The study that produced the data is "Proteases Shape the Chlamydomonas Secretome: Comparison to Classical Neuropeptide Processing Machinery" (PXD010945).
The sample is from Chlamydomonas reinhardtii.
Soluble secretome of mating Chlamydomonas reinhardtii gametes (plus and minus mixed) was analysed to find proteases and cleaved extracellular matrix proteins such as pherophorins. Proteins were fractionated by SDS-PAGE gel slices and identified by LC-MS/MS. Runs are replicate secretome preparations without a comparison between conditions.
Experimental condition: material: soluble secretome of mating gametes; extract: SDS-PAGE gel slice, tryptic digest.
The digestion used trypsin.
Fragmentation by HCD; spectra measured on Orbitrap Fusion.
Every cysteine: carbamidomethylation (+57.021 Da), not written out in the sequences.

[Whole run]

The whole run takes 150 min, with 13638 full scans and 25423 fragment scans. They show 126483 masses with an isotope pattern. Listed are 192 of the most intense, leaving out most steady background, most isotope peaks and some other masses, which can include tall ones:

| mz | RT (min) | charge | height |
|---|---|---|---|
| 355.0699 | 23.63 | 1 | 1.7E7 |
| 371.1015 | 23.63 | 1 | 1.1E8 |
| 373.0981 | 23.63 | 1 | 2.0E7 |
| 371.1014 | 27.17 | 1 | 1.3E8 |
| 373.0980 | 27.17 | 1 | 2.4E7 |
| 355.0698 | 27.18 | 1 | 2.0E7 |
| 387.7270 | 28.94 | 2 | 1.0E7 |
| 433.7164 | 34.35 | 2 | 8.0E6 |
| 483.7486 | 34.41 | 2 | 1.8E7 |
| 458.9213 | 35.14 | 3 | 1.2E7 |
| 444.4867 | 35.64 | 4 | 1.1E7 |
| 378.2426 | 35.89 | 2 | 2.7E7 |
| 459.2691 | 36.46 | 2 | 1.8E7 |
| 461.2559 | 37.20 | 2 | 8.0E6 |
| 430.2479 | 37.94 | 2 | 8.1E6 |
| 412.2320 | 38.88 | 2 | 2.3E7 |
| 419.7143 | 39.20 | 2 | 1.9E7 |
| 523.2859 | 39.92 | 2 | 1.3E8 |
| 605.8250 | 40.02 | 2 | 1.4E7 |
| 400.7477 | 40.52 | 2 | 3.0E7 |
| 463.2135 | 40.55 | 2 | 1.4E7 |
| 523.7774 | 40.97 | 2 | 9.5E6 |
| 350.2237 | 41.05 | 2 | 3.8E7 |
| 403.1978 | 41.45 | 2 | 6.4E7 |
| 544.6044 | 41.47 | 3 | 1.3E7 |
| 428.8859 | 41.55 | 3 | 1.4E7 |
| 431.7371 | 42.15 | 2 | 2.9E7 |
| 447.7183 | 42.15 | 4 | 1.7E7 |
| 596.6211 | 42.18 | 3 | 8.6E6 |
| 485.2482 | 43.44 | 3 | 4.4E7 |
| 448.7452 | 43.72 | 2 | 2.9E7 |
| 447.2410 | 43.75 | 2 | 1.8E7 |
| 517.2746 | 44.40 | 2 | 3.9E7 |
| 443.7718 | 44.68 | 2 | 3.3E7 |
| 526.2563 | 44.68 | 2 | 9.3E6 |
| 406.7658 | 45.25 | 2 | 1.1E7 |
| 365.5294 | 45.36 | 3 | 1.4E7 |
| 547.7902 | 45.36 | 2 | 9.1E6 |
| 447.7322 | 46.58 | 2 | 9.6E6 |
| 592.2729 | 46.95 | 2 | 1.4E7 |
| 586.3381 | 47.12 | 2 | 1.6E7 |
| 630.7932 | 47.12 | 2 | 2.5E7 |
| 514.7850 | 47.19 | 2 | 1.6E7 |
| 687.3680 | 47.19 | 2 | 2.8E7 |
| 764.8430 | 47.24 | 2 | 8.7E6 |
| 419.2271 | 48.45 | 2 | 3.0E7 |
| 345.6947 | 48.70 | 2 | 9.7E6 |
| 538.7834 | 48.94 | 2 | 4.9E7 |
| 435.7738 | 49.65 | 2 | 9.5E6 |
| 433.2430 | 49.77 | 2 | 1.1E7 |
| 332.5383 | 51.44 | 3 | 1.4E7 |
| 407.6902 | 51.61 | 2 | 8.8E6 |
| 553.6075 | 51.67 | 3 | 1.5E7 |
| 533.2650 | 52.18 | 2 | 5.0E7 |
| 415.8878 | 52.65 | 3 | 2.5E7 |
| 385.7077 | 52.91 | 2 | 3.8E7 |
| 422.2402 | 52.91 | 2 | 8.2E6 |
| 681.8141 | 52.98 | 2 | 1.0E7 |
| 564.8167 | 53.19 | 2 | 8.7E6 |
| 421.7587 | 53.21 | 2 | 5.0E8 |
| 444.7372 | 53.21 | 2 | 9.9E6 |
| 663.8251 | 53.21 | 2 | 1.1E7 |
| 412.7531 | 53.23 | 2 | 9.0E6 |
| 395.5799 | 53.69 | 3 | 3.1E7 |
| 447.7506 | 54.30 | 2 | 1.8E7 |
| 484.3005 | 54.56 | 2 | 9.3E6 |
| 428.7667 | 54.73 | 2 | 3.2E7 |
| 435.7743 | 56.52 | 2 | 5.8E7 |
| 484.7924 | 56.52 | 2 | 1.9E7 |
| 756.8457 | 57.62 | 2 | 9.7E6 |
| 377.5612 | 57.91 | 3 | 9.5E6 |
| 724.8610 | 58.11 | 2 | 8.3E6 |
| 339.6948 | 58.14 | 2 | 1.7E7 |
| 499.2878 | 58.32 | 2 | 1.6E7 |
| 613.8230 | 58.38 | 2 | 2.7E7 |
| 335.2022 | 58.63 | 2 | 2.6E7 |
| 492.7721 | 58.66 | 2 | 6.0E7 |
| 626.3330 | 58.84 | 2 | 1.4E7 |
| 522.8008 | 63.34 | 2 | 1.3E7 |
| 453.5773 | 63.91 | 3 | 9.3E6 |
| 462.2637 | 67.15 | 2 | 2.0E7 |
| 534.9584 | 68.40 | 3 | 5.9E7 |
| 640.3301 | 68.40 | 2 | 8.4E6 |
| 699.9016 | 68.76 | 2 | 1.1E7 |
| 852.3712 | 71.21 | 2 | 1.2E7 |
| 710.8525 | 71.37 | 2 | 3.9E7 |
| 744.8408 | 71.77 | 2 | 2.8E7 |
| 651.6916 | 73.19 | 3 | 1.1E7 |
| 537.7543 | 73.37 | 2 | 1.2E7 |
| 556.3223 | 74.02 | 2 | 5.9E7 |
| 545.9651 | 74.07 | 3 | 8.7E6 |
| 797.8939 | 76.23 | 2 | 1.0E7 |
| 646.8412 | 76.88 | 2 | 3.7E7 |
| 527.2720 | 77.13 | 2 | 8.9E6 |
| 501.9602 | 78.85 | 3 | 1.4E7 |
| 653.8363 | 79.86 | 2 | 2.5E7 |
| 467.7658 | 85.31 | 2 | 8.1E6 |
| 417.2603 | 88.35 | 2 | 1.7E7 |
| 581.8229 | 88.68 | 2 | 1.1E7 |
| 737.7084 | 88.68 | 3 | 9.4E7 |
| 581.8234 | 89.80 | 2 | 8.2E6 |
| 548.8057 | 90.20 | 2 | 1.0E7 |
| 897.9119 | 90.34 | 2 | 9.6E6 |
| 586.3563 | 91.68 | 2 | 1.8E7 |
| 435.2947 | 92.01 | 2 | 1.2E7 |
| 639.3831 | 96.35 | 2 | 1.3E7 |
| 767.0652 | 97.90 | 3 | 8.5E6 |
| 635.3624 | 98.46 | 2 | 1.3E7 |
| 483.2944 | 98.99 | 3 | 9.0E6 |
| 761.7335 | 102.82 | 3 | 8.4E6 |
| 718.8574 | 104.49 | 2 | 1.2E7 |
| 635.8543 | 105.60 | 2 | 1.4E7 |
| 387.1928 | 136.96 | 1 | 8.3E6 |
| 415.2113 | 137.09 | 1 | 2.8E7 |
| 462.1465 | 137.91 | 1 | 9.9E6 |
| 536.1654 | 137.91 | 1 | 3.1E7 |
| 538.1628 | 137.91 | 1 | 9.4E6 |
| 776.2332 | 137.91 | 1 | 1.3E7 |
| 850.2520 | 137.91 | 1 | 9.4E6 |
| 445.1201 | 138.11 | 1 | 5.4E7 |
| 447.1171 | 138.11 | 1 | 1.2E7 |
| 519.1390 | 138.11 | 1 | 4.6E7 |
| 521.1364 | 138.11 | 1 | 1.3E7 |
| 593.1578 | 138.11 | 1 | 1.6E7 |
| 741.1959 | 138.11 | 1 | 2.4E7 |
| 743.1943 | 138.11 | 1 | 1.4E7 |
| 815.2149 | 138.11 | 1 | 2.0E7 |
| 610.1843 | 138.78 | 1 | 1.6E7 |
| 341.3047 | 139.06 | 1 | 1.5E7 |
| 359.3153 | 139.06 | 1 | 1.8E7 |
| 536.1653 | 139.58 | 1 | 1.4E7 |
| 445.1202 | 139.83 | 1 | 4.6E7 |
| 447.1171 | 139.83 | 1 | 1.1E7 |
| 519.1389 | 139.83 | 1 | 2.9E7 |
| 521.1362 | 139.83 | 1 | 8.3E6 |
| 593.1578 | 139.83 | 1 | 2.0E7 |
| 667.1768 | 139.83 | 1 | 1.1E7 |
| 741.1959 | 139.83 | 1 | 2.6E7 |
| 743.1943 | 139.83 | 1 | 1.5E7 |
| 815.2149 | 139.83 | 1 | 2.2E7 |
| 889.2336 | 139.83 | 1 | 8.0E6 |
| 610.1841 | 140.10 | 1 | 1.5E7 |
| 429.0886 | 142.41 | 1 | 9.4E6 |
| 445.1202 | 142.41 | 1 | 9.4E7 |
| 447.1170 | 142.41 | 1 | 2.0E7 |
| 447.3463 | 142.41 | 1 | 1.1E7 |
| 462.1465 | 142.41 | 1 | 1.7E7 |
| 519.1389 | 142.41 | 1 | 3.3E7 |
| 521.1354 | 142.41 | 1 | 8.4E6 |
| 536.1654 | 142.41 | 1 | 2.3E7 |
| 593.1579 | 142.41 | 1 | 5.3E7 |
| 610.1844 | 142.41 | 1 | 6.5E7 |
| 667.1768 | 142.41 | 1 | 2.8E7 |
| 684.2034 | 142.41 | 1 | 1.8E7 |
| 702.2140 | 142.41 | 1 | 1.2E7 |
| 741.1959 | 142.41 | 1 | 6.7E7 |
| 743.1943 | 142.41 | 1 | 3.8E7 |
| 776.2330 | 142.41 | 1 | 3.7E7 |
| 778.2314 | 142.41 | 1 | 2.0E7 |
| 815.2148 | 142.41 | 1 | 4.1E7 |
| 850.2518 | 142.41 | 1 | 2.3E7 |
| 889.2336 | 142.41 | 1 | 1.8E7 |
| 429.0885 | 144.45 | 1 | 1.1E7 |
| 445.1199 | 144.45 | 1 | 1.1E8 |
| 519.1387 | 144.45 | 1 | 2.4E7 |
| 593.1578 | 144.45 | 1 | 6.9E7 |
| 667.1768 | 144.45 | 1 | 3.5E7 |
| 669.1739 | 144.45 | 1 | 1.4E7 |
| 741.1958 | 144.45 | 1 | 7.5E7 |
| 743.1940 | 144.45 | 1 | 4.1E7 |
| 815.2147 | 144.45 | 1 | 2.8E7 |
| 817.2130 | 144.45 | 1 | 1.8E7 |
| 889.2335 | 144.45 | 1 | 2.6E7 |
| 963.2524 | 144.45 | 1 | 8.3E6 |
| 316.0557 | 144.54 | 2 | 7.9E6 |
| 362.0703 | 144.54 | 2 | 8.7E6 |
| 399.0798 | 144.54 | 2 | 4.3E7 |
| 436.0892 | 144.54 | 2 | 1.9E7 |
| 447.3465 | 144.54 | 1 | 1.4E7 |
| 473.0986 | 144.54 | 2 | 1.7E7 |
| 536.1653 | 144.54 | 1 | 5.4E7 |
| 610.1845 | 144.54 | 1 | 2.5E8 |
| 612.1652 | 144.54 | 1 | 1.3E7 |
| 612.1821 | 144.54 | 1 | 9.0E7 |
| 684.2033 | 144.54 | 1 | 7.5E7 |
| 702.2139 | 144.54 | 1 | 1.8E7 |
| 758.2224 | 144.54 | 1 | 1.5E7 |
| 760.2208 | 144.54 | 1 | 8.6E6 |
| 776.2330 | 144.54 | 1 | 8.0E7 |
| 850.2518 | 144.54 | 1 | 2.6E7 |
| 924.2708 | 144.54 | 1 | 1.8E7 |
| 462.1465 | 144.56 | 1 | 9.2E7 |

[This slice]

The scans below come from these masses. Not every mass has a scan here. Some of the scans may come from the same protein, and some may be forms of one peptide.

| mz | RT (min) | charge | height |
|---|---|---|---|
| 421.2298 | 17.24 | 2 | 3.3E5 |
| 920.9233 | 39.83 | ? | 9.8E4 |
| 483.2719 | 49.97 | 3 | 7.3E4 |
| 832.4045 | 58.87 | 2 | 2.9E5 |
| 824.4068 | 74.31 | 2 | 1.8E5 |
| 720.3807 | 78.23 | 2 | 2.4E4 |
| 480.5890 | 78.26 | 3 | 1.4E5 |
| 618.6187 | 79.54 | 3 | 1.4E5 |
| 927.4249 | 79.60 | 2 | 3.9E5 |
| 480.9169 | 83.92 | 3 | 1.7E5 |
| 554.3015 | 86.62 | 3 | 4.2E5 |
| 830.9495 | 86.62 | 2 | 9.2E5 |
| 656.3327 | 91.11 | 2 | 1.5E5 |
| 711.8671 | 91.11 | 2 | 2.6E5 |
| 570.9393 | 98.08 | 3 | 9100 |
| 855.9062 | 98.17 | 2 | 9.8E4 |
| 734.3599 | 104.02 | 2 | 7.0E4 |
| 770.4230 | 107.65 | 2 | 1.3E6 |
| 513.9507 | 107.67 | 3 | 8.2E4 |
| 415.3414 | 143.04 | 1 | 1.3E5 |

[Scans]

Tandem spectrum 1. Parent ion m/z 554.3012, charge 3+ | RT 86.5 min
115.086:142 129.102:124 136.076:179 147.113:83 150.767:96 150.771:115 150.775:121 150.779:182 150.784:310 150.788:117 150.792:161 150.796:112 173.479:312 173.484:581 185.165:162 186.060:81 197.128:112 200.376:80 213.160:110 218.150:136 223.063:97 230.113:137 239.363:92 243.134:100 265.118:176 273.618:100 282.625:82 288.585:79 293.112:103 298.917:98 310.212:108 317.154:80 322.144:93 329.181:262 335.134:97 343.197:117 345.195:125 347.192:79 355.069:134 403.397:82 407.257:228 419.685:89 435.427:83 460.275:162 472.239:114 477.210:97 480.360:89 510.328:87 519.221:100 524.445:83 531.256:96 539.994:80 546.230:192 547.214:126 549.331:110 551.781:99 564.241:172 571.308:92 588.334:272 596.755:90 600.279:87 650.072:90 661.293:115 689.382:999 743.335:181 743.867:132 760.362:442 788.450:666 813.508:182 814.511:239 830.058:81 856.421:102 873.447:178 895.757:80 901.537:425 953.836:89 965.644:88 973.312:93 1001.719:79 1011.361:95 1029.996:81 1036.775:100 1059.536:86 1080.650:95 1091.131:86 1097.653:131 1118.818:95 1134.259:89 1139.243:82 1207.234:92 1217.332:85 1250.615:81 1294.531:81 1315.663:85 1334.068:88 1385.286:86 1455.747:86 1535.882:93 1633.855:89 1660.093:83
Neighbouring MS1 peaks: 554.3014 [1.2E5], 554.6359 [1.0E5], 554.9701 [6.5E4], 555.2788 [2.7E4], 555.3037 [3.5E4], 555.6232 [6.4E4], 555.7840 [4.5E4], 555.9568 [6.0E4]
Labelled peaks:
147.113 → y1
218.150 → y2
347.192 → y3
460.275 → y4
588.334 → y5
689.382 → y6
345.195 → y6²⁺
788.450 → y7
901.537 → y8
1097.653 → y10
549.331 → y10²⁺
477.210 → b5
564.241 → b6
661.293 → b7
760.362 → b8
873.447 → b9
129.102 → y1-H2O
329.181 → y3-H2O
571.308 → y5-NH3
546.230 → b6-H2O
547.214 → b6-NH3
743.335 → b8-NH3
856.421 → b9-NH3
115.086 → a2
310.212 → internal-PVL
335.134 → internal-GNY
343.197 → internal-TQL
472.239 → internal-TQLE
510.328 → internal-PVLVT
136.076 → immonium Y
Best match: AAGNYSPVLVTQLEAK (prob. 99%)

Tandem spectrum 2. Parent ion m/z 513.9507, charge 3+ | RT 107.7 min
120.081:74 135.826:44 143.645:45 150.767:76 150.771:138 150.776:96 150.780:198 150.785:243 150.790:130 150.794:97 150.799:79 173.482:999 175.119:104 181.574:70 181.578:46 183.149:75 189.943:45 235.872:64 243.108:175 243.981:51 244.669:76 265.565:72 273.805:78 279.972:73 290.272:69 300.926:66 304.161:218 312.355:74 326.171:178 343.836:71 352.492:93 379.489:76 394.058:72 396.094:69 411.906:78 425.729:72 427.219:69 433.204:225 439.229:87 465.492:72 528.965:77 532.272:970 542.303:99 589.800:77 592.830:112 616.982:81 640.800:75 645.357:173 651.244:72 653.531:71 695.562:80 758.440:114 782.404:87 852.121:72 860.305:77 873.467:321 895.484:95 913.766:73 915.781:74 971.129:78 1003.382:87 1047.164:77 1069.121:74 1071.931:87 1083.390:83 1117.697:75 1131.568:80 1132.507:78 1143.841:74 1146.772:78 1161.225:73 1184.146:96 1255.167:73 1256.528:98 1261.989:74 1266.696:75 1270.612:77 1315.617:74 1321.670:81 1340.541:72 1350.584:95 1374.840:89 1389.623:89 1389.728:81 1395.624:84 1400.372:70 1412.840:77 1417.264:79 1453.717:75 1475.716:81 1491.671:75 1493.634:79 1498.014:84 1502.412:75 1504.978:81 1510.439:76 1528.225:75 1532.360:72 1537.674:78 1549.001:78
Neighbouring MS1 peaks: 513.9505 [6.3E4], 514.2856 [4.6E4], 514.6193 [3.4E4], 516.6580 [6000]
Labelled peaks:
175.119 → y1
304.161 → y2
433.204 → y3
532.272 → y4
645.357 → y5
758.440 → y6
873.467 → y7
542.303 → y9²⁺
592.830 → y10²⁺
243.108 → b3
782.404 → b8
895.484 → b9
439.229 → b5-H2O
326.171 → internal-PID
427.219 → internal-TPID
Best match: GGQLTPIDLIVEER (prob. 99%)

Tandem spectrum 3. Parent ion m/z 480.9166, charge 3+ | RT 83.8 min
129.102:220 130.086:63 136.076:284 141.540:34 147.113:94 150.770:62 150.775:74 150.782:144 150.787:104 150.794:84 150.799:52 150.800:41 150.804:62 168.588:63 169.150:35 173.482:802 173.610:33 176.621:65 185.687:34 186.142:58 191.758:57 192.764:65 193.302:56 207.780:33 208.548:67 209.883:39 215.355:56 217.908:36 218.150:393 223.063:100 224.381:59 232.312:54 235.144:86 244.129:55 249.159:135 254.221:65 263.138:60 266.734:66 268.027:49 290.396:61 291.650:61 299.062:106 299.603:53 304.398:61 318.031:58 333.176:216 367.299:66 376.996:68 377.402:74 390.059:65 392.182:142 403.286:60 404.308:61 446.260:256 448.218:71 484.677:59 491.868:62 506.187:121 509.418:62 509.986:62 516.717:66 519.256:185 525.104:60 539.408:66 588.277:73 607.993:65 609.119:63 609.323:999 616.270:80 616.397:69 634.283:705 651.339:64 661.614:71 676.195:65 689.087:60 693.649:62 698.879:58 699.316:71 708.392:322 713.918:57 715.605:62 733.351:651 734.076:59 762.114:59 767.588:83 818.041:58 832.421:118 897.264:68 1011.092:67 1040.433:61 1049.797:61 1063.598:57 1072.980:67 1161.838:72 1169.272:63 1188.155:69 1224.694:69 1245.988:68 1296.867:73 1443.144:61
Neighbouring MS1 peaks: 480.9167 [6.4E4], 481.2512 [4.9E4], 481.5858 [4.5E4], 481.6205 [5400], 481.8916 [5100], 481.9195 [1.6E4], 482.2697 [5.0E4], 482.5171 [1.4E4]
Labelled peaks:
147.113 → y1
218.150 → y2
333.176 → y3
446.260 → y4
609.323 → y5
708.392 → y6
244.129 → b2
448.218 → b4
519.256 → b5
634.283 → b6
733.351 → b7
832.421 → b8
129.102 → y1-H2O
130.086 → y1-NH3
616.270 → b6-H2O
235.144 → internal-VY-CO
263.138 → internal-VY
392.182 → internal-YLD
136.076 → immonium Y
Best match: KN(deam)GFADVVYLDAK (prob. 99%)

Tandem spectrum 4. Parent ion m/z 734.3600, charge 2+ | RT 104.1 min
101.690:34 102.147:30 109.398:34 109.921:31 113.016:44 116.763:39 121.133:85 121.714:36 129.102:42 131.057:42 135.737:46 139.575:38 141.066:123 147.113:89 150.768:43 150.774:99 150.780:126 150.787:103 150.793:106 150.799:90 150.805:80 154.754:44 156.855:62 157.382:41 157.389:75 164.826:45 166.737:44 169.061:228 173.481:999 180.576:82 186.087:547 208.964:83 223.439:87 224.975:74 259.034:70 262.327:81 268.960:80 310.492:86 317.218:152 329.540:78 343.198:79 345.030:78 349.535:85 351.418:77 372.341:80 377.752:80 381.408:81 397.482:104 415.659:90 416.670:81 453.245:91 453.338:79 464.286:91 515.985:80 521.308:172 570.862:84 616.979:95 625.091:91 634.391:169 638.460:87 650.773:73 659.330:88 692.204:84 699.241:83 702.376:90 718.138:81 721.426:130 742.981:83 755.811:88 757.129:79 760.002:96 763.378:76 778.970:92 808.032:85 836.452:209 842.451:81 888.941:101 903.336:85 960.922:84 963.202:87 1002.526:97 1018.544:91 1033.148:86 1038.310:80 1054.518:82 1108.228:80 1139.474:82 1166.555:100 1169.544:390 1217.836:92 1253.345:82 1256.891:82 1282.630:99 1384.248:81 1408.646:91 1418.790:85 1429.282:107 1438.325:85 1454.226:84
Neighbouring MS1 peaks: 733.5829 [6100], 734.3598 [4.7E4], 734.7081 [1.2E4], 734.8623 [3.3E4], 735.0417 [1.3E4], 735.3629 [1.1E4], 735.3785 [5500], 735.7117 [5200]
Labelled peaks:
147.113 → y1
317.218 → y3
464.286 → y4
521.308 → y5
634.391 → y6
721.426 → y7
836.452 → y8
1054.518 → y9
1169.544 → y10
1282.630 → y11
186.087 → b2
129.102 → y1-H2O
169.061 → b2-NH3
Best match: ANIDW(diox)DSLGFGLK (prob. 90%)

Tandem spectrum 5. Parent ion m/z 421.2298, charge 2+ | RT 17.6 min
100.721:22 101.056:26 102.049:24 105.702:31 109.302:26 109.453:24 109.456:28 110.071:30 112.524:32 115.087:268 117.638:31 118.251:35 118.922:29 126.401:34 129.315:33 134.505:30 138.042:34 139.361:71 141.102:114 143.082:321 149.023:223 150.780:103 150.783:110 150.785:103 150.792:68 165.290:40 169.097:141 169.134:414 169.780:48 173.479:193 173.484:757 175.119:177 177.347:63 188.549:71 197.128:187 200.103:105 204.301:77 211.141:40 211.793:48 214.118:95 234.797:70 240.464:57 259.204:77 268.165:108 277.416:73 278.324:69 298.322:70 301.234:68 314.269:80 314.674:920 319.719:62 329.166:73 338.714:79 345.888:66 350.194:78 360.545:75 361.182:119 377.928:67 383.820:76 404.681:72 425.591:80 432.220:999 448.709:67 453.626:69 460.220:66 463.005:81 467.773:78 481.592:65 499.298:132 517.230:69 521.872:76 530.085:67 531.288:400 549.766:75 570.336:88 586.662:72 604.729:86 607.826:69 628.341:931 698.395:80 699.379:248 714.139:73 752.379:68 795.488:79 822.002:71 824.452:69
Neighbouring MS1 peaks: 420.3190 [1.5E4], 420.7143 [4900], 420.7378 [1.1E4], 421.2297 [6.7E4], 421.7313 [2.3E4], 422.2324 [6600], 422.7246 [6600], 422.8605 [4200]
Labelled peaks:
175.119 → y1
361.182 → y3
432.220 → y4
531.288 → y5
628.341 → y6
314.674 → y6²⁺
699.379 → y7
350.194 → y7²⁺
143.082 → b2
214.118 → b3
115.087 → a2
141.102 → internal-AP-CO
169.097 → internal-AP
169.134 → internal-PV-CO
197.128 → internal-PV
268.165 → internal-APV
Best match: AAAPVAGER (prob. 99%)

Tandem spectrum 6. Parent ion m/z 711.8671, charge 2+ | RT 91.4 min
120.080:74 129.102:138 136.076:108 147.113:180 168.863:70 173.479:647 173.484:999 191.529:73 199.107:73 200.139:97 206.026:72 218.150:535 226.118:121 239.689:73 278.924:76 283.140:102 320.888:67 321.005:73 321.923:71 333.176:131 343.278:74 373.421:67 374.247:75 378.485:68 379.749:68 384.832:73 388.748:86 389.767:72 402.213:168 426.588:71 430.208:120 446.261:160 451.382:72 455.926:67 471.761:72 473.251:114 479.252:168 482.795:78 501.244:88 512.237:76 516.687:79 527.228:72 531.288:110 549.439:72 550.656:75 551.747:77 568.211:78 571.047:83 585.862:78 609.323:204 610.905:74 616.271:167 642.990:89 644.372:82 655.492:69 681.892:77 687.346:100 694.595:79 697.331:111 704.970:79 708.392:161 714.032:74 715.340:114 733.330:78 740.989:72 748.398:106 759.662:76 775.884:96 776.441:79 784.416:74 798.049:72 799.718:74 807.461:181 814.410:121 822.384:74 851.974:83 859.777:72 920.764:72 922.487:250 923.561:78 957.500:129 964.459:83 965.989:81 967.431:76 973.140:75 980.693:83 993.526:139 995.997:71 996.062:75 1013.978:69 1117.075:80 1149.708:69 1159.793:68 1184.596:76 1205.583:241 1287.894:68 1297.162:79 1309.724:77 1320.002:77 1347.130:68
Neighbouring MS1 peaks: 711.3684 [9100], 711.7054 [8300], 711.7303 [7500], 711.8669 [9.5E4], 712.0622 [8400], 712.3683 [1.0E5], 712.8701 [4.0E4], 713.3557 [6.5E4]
Against scan 3, the neutral mass is about 18.01 Da lighter. Shared peaks include that scan's y1, y2, y3, y4, y5 and y6. Moved by the same mass: that scan's b2 to 226.118, b4 to 430.208, b5 to 501.244, b6 to 616.271, b7 to 715.340.
Labelled peaks:
147.113 → y1
218.150 → y2
333.176 → y3
446.261 → y4
609.323 → y5
708.392 → y6
807.461 → y7
922.487 → y8
993.526 → y9
226.118 → b2
283.140 → b3
430.208 → b4
501.244 → b5
616.271 → b6
715.340 → b7
814.410 → b8
1205.583 → b11
129.102 → y1-H2O
200.139 → y2-H2O
697.331 → b7-H2O
402.213 → a4
473.251 → a5
687.346 → a7
120.080 → immonium F
136.076 → immonium Y
Best match: KN(-nh3)GFADVVYLDAK (prob. 65%)

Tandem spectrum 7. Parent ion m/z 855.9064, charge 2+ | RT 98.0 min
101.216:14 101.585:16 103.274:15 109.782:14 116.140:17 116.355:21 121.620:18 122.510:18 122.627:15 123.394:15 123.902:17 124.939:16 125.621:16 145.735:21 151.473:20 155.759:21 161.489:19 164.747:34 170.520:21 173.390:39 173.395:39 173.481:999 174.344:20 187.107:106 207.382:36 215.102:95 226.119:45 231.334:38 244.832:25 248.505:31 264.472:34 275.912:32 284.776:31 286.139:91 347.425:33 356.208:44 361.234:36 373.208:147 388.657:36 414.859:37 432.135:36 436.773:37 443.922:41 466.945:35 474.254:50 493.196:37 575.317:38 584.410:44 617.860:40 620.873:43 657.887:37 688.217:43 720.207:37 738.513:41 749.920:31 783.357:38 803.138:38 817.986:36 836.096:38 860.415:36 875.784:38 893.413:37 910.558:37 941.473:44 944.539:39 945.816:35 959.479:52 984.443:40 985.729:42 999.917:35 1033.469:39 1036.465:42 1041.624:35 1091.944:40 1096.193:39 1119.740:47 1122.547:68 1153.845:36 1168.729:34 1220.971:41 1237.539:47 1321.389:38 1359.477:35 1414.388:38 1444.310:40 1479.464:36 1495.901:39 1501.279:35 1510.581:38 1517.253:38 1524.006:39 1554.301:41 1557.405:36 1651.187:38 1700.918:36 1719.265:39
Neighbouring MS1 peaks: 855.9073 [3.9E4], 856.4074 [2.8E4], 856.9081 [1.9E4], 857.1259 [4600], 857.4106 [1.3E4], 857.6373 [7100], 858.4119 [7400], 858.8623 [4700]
Labelled peaks:
373.208 → y3
474.254 → y4
860.415 → y7
959.479 → y8
1122.547 → y9
215.102 → b2
286.139 → b3
1237.539 → b11
941.473 → y8-H2O
1033.469 → b10-H2O
187.107 → a2
Best match: DVAATMYVAEWTPEK (prob. 99%)

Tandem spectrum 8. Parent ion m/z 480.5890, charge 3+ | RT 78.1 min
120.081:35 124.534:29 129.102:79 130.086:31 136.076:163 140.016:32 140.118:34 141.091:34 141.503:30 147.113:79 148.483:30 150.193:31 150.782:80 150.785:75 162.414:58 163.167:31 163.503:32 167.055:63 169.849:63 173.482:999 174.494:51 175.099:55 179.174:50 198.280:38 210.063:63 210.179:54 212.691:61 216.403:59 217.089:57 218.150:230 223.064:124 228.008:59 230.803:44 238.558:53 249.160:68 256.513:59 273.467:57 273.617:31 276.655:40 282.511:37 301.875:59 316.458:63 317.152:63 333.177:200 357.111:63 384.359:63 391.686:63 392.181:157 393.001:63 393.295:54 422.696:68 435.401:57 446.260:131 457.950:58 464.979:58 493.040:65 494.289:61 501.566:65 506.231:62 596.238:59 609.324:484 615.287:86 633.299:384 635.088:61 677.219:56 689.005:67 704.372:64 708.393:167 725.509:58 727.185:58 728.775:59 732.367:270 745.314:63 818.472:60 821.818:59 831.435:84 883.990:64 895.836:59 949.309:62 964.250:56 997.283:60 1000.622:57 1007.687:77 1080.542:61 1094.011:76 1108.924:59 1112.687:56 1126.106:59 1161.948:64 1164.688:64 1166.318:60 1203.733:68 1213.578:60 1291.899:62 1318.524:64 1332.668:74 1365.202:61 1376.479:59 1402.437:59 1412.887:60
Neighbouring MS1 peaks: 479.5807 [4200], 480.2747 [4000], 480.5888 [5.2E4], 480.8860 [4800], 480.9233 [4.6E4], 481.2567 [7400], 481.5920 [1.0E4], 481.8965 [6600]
Compared with scan 3, this peptide measures about 0.98 Da lighter. Recurring here: scan 3's y1, y2, y3, y4, y5 and y6. Moved by the same mass: scan 3's b6 to 633.299, b7 to 732.367, b8 to 831.435.
Labelled peaks:
147.113 → y1
218.150 → y2
333.177 → y3
446.260 → y4
609.324 → y5
708.393 → y6
633.299 → b6
317.152 → b6²⁺
732.367 → b7
831.435 → b8
129.102 → y1-H2O
130.086 → y1-NH3
615.287 → b6-H2O
704.372 → a7
392.181 → internal-YLD
120.081 → immonium F
136.076 → immonium Y
Best match: KNGFADVVYLDAK (prob. 99%)

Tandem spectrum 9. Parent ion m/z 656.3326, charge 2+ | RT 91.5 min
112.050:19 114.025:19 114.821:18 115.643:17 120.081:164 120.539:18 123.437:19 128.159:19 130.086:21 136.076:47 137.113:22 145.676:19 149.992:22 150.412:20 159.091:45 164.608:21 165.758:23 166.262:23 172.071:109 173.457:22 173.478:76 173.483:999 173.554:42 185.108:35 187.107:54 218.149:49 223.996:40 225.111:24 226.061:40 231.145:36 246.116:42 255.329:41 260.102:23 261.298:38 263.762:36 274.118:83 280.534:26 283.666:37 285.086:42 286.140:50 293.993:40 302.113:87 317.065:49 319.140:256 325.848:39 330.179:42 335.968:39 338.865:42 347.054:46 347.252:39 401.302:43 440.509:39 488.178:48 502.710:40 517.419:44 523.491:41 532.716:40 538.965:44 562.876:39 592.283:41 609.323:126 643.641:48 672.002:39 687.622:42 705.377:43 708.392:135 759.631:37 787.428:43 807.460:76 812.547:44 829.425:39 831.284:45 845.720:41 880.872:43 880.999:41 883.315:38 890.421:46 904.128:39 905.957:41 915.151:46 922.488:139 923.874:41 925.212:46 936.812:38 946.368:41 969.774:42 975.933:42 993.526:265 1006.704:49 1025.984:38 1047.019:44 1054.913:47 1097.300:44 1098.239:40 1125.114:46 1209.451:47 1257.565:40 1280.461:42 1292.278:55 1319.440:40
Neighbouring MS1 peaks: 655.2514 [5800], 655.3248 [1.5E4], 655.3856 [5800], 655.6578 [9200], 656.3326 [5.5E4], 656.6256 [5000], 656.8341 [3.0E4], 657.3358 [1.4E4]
Relative to scan 8, this peptide measures about 128.09 Da lighter. Recurring here: that scan's y2, y5 and y6.
Labelled peaks:
218.149 → y2
609.323 → y5
708.392 → y6
807.460 → y7
922.488 → y8
993.526 → y9
172.071 → b2
319.140 → b3
130.086 → y1-NH3
302.113 → b3-NH3
488.178 → b5-NH3
286.140 → internal-ADV
120.081 → immonium F
136.076 → immonium Y
Best match: NGFADVVYLDAK (prob. 99%)

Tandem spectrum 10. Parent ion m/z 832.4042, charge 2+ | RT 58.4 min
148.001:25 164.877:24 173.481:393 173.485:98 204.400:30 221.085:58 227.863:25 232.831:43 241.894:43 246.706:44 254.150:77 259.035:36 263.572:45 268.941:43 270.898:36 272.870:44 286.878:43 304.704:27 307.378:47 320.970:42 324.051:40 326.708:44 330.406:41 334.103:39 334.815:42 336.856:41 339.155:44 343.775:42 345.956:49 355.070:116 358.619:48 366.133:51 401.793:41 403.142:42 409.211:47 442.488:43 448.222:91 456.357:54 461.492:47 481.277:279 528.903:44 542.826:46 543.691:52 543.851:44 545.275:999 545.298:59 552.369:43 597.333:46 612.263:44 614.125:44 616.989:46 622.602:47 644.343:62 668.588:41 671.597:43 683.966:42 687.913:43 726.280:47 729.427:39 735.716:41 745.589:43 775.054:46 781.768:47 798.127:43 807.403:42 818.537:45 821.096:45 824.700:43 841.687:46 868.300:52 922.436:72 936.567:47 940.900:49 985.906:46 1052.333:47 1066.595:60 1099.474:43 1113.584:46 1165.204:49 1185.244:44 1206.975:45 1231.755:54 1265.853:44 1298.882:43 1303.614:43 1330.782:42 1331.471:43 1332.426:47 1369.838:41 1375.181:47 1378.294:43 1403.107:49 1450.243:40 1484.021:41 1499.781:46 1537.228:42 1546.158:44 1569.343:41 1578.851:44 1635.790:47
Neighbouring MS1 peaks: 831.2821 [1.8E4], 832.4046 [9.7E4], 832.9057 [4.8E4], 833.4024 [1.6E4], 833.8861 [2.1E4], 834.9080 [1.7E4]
Labelled peaks:
448.222 → y4
545.275 → y5
644.343 → y6
807.403 → y7
922.436 → y8
481.277 → y5-CH4SO
254.150 → b3-H2O
612.263 → b6-NH3
Best match: ATVENNLDYVPPM(ox)GK (prob. 90%)

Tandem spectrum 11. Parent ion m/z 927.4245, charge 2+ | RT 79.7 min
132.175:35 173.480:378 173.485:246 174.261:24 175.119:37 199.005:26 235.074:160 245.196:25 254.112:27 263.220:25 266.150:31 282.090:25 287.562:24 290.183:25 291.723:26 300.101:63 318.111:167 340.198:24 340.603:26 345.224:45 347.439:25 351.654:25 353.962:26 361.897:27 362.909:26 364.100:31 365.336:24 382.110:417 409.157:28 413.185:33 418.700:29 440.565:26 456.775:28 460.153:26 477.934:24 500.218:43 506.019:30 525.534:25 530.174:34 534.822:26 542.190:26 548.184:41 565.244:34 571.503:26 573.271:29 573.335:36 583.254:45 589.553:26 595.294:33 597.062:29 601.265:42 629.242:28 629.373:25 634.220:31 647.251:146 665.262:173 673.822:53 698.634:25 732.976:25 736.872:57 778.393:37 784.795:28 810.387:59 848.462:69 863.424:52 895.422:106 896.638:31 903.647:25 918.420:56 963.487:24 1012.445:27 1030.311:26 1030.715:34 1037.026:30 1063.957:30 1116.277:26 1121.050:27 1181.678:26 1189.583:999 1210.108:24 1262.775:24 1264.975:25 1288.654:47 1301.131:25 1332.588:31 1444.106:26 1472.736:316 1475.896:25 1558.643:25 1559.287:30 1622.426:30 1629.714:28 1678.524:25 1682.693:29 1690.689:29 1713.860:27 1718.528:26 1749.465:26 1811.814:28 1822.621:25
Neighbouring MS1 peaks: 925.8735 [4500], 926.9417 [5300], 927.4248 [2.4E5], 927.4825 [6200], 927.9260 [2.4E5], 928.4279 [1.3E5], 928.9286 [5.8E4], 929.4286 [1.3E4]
Labelled peaks:
175.119 → y1
345.224 → y3
573.335 → y5
848.462 → y7
963.487 → y8
1189.583 → y10
595.294 → y10²⁺
1288.654 → y11
1472.736 → y13
736.872 → y13²⁺
810.387 → y14²⁺
235.074 → b2
382.110 → b3
665.262 → b6
778.393 → y14-CH4SO²⁺
318.111 → b3-CH4SO
364.100 → b3-H2O
548.184 → b5-H2O
601.265 → b6-CH4SO
647.251 → b6-H2O
895.422 → precursor-CH4SO²⁺
918.420 → precursor-H2O²⁺
Best match: M(ox)SM(ox)PSVPEDQFVEAVR (prob. 99%)

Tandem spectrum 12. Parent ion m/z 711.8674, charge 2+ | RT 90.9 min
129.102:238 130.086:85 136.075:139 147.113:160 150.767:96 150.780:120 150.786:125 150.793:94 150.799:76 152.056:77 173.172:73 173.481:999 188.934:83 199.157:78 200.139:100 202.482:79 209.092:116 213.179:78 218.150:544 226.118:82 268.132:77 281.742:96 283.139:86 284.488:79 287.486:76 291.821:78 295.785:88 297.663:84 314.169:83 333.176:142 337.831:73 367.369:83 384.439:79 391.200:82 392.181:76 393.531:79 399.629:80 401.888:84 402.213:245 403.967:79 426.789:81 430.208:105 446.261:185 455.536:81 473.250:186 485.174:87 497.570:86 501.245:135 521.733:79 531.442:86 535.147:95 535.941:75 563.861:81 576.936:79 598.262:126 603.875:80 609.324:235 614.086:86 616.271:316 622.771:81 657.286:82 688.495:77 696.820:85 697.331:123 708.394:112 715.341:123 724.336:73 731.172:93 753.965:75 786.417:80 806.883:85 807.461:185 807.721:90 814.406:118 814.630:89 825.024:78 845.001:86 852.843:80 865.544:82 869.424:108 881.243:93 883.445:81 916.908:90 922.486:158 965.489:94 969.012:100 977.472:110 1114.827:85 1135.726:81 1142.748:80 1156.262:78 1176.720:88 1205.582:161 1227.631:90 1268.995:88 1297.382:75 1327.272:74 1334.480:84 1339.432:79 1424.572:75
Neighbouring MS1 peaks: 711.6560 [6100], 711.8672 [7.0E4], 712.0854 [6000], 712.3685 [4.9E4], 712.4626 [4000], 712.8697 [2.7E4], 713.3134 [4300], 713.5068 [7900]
Against scan 8, this peptide measures about 17.02 Da lighter. Recurring here: scan 8's y1, y2, y3, y4, y5 and y6. Moved by the same mass: that scan's b6 to 616.271, b7 to 715.341, b8 to 814.406.
Labelled peaks:
147.113 → y1
218.150 → y2
333.176 → y3
446.261 → y4
609.324 → y5
708.394 → y6
807.461 → y7
922.486 → y8
226.118 → b2
283.139 → b3
430.208 → b4
501.245 → b5
616.271 → b6
715.341 → b7
814.406 → b8
977.472 → b9
1205.582 → b11
129.102 → y1-H2O
130.086 → y1-NH3
200.139 → y2-H2O
209.092 → b2-NH3
598.262 → b6-H2O
697.331 → b7-H2O
402.213 → a4
473.250 → a5
786.417 → a8
314.169 → internal-DVV
392.181 → internal-YLD
136.075 → immonium Y
Best match: KN(-nh3)GFADVVYLDAK (prob. 75%)

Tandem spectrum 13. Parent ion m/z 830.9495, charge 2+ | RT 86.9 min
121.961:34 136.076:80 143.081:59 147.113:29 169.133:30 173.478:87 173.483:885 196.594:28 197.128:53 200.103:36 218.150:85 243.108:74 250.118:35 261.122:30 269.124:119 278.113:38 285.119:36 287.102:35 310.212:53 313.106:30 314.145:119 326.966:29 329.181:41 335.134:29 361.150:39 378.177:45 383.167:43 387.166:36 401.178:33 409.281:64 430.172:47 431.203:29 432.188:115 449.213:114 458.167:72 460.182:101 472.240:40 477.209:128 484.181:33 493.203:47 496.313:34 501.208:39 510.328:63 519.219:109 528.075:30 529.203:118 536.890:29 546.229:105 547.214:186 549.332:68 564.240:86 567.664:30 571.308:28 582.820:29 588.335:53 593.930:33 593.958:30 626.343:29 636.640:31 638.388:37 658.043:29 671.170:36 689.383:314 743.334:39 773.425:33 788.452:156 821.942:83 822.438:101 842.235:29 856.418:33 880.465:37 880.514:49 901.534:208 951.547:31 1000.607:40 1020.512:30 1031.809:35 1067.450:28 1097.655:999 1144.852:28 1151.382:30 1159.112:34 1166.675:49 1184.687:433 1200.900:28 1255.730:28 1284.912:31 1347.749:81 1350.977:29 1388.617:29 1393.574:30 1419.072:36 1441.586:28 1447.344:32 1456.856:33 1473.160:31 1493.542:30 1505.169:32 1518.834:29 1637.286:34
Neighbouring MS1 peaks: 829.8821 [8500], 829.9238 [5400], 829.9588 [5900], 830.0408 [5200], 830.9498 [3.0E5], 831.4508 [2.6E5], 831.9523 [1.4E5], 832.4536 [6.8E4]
Same neutral mass as scan 1, in a different charge state and at about the same time. Recurring here: scan 1's y1, y2, y5, y6, y7, y8, y10 and y10²⁺.
Labelled peaks:
147.113 → y1
218.150 → y2
588.335 → y5
689.383 → y6
788.452 → y7
901.534 → y8
1000.607 → y9
1097.655 → y10
549.332 → y10²⁺
1184.687 → y11
1347.749 → y12
143.081 → b2
200.103 → b3
314.145 → b4
477.209 → b5
564.240 → b6
329.181 → y3-H2O
571.308 → y5-NH3
1166.675 → y11-H2O
460.182 → b5-NH3
546.229 → b6-H2O
547.214 → b6-NH3
743.334 → b8-NH3
856.418 → b9-NH3
449.213 → a5
821.942 → precursor-H2O²⁺
822.438 → precursor-NH3²⁺
169.133 → internal-PV-CO
197.128 → internal-PV
243.108 → internal-AGN
250.118 → internal-NY-CO
278.113 → internal-NY
310.212 → internal-PVL
335.134 → internal-GNY
409.281 → internal-PVLV
472.240 → internal-TQLE
510.328 → internal-PVLVT
638.388 → internal-PVLVTQ
136.076 → immonium Y
Best match: AAGNYSPVLVTQLEAK (prob. 99%)

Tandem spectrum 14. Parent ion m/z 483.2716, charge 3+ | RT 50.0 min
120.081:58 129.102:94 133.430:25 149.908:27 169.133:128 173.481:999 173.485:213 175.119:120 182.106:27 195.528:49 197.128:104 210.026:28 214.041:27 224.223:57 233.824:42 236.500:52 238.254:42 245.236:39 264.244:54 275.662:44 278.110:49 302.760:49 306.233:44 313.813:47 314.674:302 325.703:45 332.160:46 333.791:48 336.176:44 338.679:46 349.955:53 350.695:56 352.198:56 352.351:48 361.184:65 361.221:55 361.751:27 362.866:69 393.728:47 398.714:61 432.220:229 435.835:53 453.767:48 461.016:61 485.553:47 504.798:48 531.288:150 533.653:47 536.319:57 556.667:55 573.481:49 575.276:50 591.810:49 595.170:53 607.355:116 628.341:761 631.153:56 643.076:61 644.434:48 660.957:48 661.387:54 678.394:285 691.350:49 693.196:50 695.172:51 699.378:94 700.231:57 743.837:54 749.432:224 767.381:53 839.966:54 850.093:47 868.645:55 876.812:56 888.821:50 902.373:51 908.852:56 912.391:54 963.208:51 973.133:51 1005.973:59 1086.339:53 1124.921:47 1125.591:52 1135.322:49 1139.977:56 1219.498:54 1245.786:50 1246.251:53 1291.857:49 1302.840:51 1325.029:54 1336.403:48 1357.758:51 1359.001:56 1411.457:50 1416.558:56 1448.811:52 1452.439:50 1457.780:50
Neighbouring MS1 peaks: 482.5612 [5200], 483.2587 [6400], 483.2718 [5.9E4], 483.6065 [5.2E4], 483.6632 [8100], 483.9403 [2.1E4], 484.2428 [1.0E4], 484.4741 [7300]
Relative to scan 5, the neutral mass is about 606.35 Da heavier. Recurring here: scan 5's y1, y3, y4, y5, y6, y6²⁺ and y7. Shifted by that mass: that scan's b2 to 749.432 (b8 here).
Labelled peaks:
175.119 → y1
361.184 → y3
432.220 → y4
531.288 → y5
628.341 → y6
314.674 → y6²⁺
699.378 → y7
352.198 → b3
536.319 → b5
607.355 → b6
678.394 → b7
749.432 → b8
Best match: LHTIAAAAAPVAGER (prob. 99%)

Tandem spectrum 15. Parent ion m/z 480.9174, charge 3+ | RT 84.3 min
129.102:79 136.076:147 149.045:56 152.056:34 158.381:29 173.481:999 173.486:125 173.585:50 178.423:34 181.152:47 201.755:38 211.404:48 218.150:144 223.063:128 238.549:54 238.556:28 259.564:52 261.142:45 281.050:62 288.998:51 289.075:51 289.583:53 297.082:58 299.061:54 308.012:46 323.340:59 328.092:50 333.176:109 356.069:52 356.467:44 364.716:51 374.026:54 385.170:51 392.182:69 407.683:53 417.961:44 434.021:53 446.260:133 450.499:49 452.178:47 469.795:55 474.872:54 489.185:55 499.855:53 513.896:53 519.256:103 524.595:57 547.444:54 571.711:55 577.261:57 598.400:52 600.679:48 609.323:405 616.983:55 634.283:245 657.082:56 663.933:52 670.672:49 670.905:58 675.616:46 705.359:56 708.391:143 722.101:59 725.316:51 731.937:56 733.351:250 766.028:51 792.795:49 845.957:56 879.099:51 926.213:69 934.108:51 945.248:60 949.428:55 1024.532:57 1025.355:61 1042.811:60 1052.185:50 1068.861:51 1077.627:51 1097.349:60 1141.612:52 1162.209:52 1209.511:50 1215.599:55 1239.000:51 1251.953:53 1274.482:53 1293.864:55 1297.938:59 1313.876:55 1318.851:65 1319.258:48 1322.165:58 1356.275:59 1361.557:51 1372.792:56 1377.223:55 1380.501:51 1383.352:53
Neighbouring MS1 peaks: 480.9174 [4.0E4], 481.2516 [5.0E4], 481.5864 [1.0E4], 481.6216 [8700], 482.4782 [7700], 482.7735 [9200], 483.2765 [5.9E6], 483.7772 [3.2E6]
The same precursor as scan 3. Shared peaks include that scan's b5, b6, b7, y2, y3, y4, y5 and y6.
Labelled peaks:
218.150 → y2
333.176 → y3
446.260 → y4
609.323 → y5
708.391 → y6
519.256 → b5
634.283 → b6
733.351 → b7
129.102 → y1-H2O
705.359 → a7
392.182 → internal-YLD
136.076 → immonium Y
Best match: KN(deam)GFADVVYLDAK (prob. 95%)

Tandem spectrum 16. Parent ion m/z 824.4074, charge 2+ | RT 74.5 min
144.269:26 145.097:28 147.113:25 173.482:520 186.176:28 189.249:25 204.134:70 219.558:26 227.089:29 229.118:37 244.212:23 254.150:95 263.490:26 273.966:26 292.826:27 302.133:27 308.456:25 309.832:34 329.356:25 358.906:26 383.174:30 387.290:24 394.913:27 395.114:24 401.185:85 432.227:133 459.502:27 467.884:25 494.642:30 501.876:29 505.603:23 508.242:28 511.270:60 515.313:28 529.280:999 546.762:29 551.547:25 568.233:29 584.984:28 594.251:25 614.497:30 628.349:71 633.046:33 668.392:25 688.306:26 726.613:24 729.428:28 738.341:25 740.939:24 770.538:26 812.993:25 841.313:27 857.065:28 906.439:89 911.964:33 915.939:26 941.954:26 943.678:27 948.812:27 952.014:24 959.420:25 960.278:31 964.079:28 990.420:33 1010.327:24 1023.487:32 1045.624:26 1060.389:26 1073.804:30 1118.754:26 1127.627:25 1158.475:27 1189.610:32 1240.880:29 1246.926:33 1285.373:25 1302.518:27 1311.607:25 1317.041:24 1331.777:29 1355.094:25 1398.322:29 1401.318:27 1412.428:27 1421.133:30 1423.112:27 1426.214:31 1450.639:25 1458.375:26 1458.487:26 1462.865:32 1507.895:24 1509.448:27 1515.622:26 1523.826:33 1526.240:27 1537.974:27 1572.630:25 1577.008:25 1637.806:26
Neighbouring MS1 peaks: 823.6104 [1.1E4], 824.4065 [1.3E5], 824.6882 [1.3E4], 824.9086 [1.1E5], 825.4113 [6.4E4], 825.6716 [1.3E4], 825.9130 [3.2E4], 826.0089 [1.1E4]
Relative to scan 10, the neutral mass is about 15.99 Da lighter. Moved by the same mass: scan 10's y4 to 432.227, y5 to 529.280, y6 to 628.349, y8 to 906.439.
Labelled peaks:
147.113 → y1
204.134 → y2
432.227 → y4
529.280 → y5
628.349 → y6
906.439 → y8
254.150 → b3-H2O
145.097 → a2
383.174 → internal-PPMG
Best match: ATVENNLDYVPPMGK (prob. 90%)

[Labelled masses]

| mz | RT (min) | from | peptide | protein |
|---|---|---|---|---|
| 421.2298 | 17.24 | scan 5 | AAAPVAGER | Branched-chain-amino-acid aminotransferase (A0A2K3DS60) |
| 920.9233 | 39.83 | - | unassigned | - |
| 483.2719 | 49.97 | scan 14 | LHTIAAAAAPVAGER | Branched-chain-amino-acid aminotransferase (A0A2K3DS60) |
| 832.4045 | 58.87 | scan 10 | ATVENNLDYVPPM(ox)GK | Branched-chain-amino-acid aminotransferase (A0A2K3DS60) |
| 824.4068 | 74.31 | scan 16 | ATVENNLDYVPPMGK | Branched-chain-amino-acid aminotransferase (A0A2K3DS60) |
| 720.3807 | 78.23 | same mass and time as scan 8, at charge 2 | KNGFADVVYLDAK | Branched-chain-amino-acid aminotransferase (A0A2K3DS60) |
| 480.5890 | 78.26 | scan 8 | KNGFADVVYLDAK | Branched-chain-amino-acid aminotransferase (A0A2K3DS60) |
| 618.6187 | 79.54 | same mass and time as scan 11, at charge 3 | M(ox)SM(ox)PSVPEDQFVEAVR | Branched-chain-amino-acid aminotransferase (A0A2K3DS60) |
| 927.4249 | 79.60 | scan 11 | M(ox)SM(ox)PSVPEDQFVEAVR | Branched-chain-amino-acid aminotransferase (A0A2K3DS60) |
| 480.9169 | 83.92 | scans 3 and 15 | KN(deam)GFADVVYLDAK | Branched-chain-amino-acid aminotransferase (A0A2K3DS60) |
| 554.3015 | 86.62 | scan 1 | AAGNYSPVLVTQLEAK | Branched-chain-amino-acid aminotransferase (A0A2K3DS60) |
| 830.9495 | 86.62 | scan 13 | AAGNYSPVLVTQLEAK | Branched-chain-amino-acid aminotransferase (A0A2K3DS60) |
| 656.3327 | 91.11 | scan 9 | NGFADVVYLDAK | Branched-chain-amino-acid aminotransferase (A0A2K3DS60) |
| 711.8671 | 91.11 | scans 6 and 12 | KN(-nh3)GFADVVYLDAK (uncertain) | Branched-chain-amino-acid aminotransferase (A0A2K3DS60), if the peptide is right |
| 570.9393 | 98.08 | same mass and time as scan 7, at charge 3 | DVAATMYVAEWTPEK | Branched-chain-amino-acid aminotransferase (A0A2K3DS60) |
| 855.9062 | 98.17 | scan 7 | DVAATMYVAEWTPEK | Branched-chain-amino-acid aminotransferase (A0A2K3DS60) |
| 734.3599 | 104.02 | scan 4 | ANIDW(diox)DSLGFGLK | Branched-chain-amino-acid aminotransferase (A0A2K3DS60) |
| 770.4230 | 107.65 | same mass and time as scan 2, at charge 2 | GGQLTPIDLIVEER | Branched-chain-amino-acid aminotransferase (A0A2K3DS60) |
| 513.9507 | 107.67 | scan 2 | GGQLTPIDLIVEER | Branched-chain-amino-acid aminotransferase (A0A2K3DS60) |
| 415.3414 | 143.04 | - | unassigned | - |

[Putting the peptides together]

- Scans 1, 2, 3, 4, 5, 7, 8, 9, 10, 11, 13, 14, 15 and 16: 10 peptides of Branched-chain-amino-acid aminotransferase (CHLRE_05g245900v5, A0A2K3DS60). These scans cover residues 40-54, 58-85, 146-176, 215-228 and 242-270 of its 396 residues. Scans 6 and 12 may belong here too.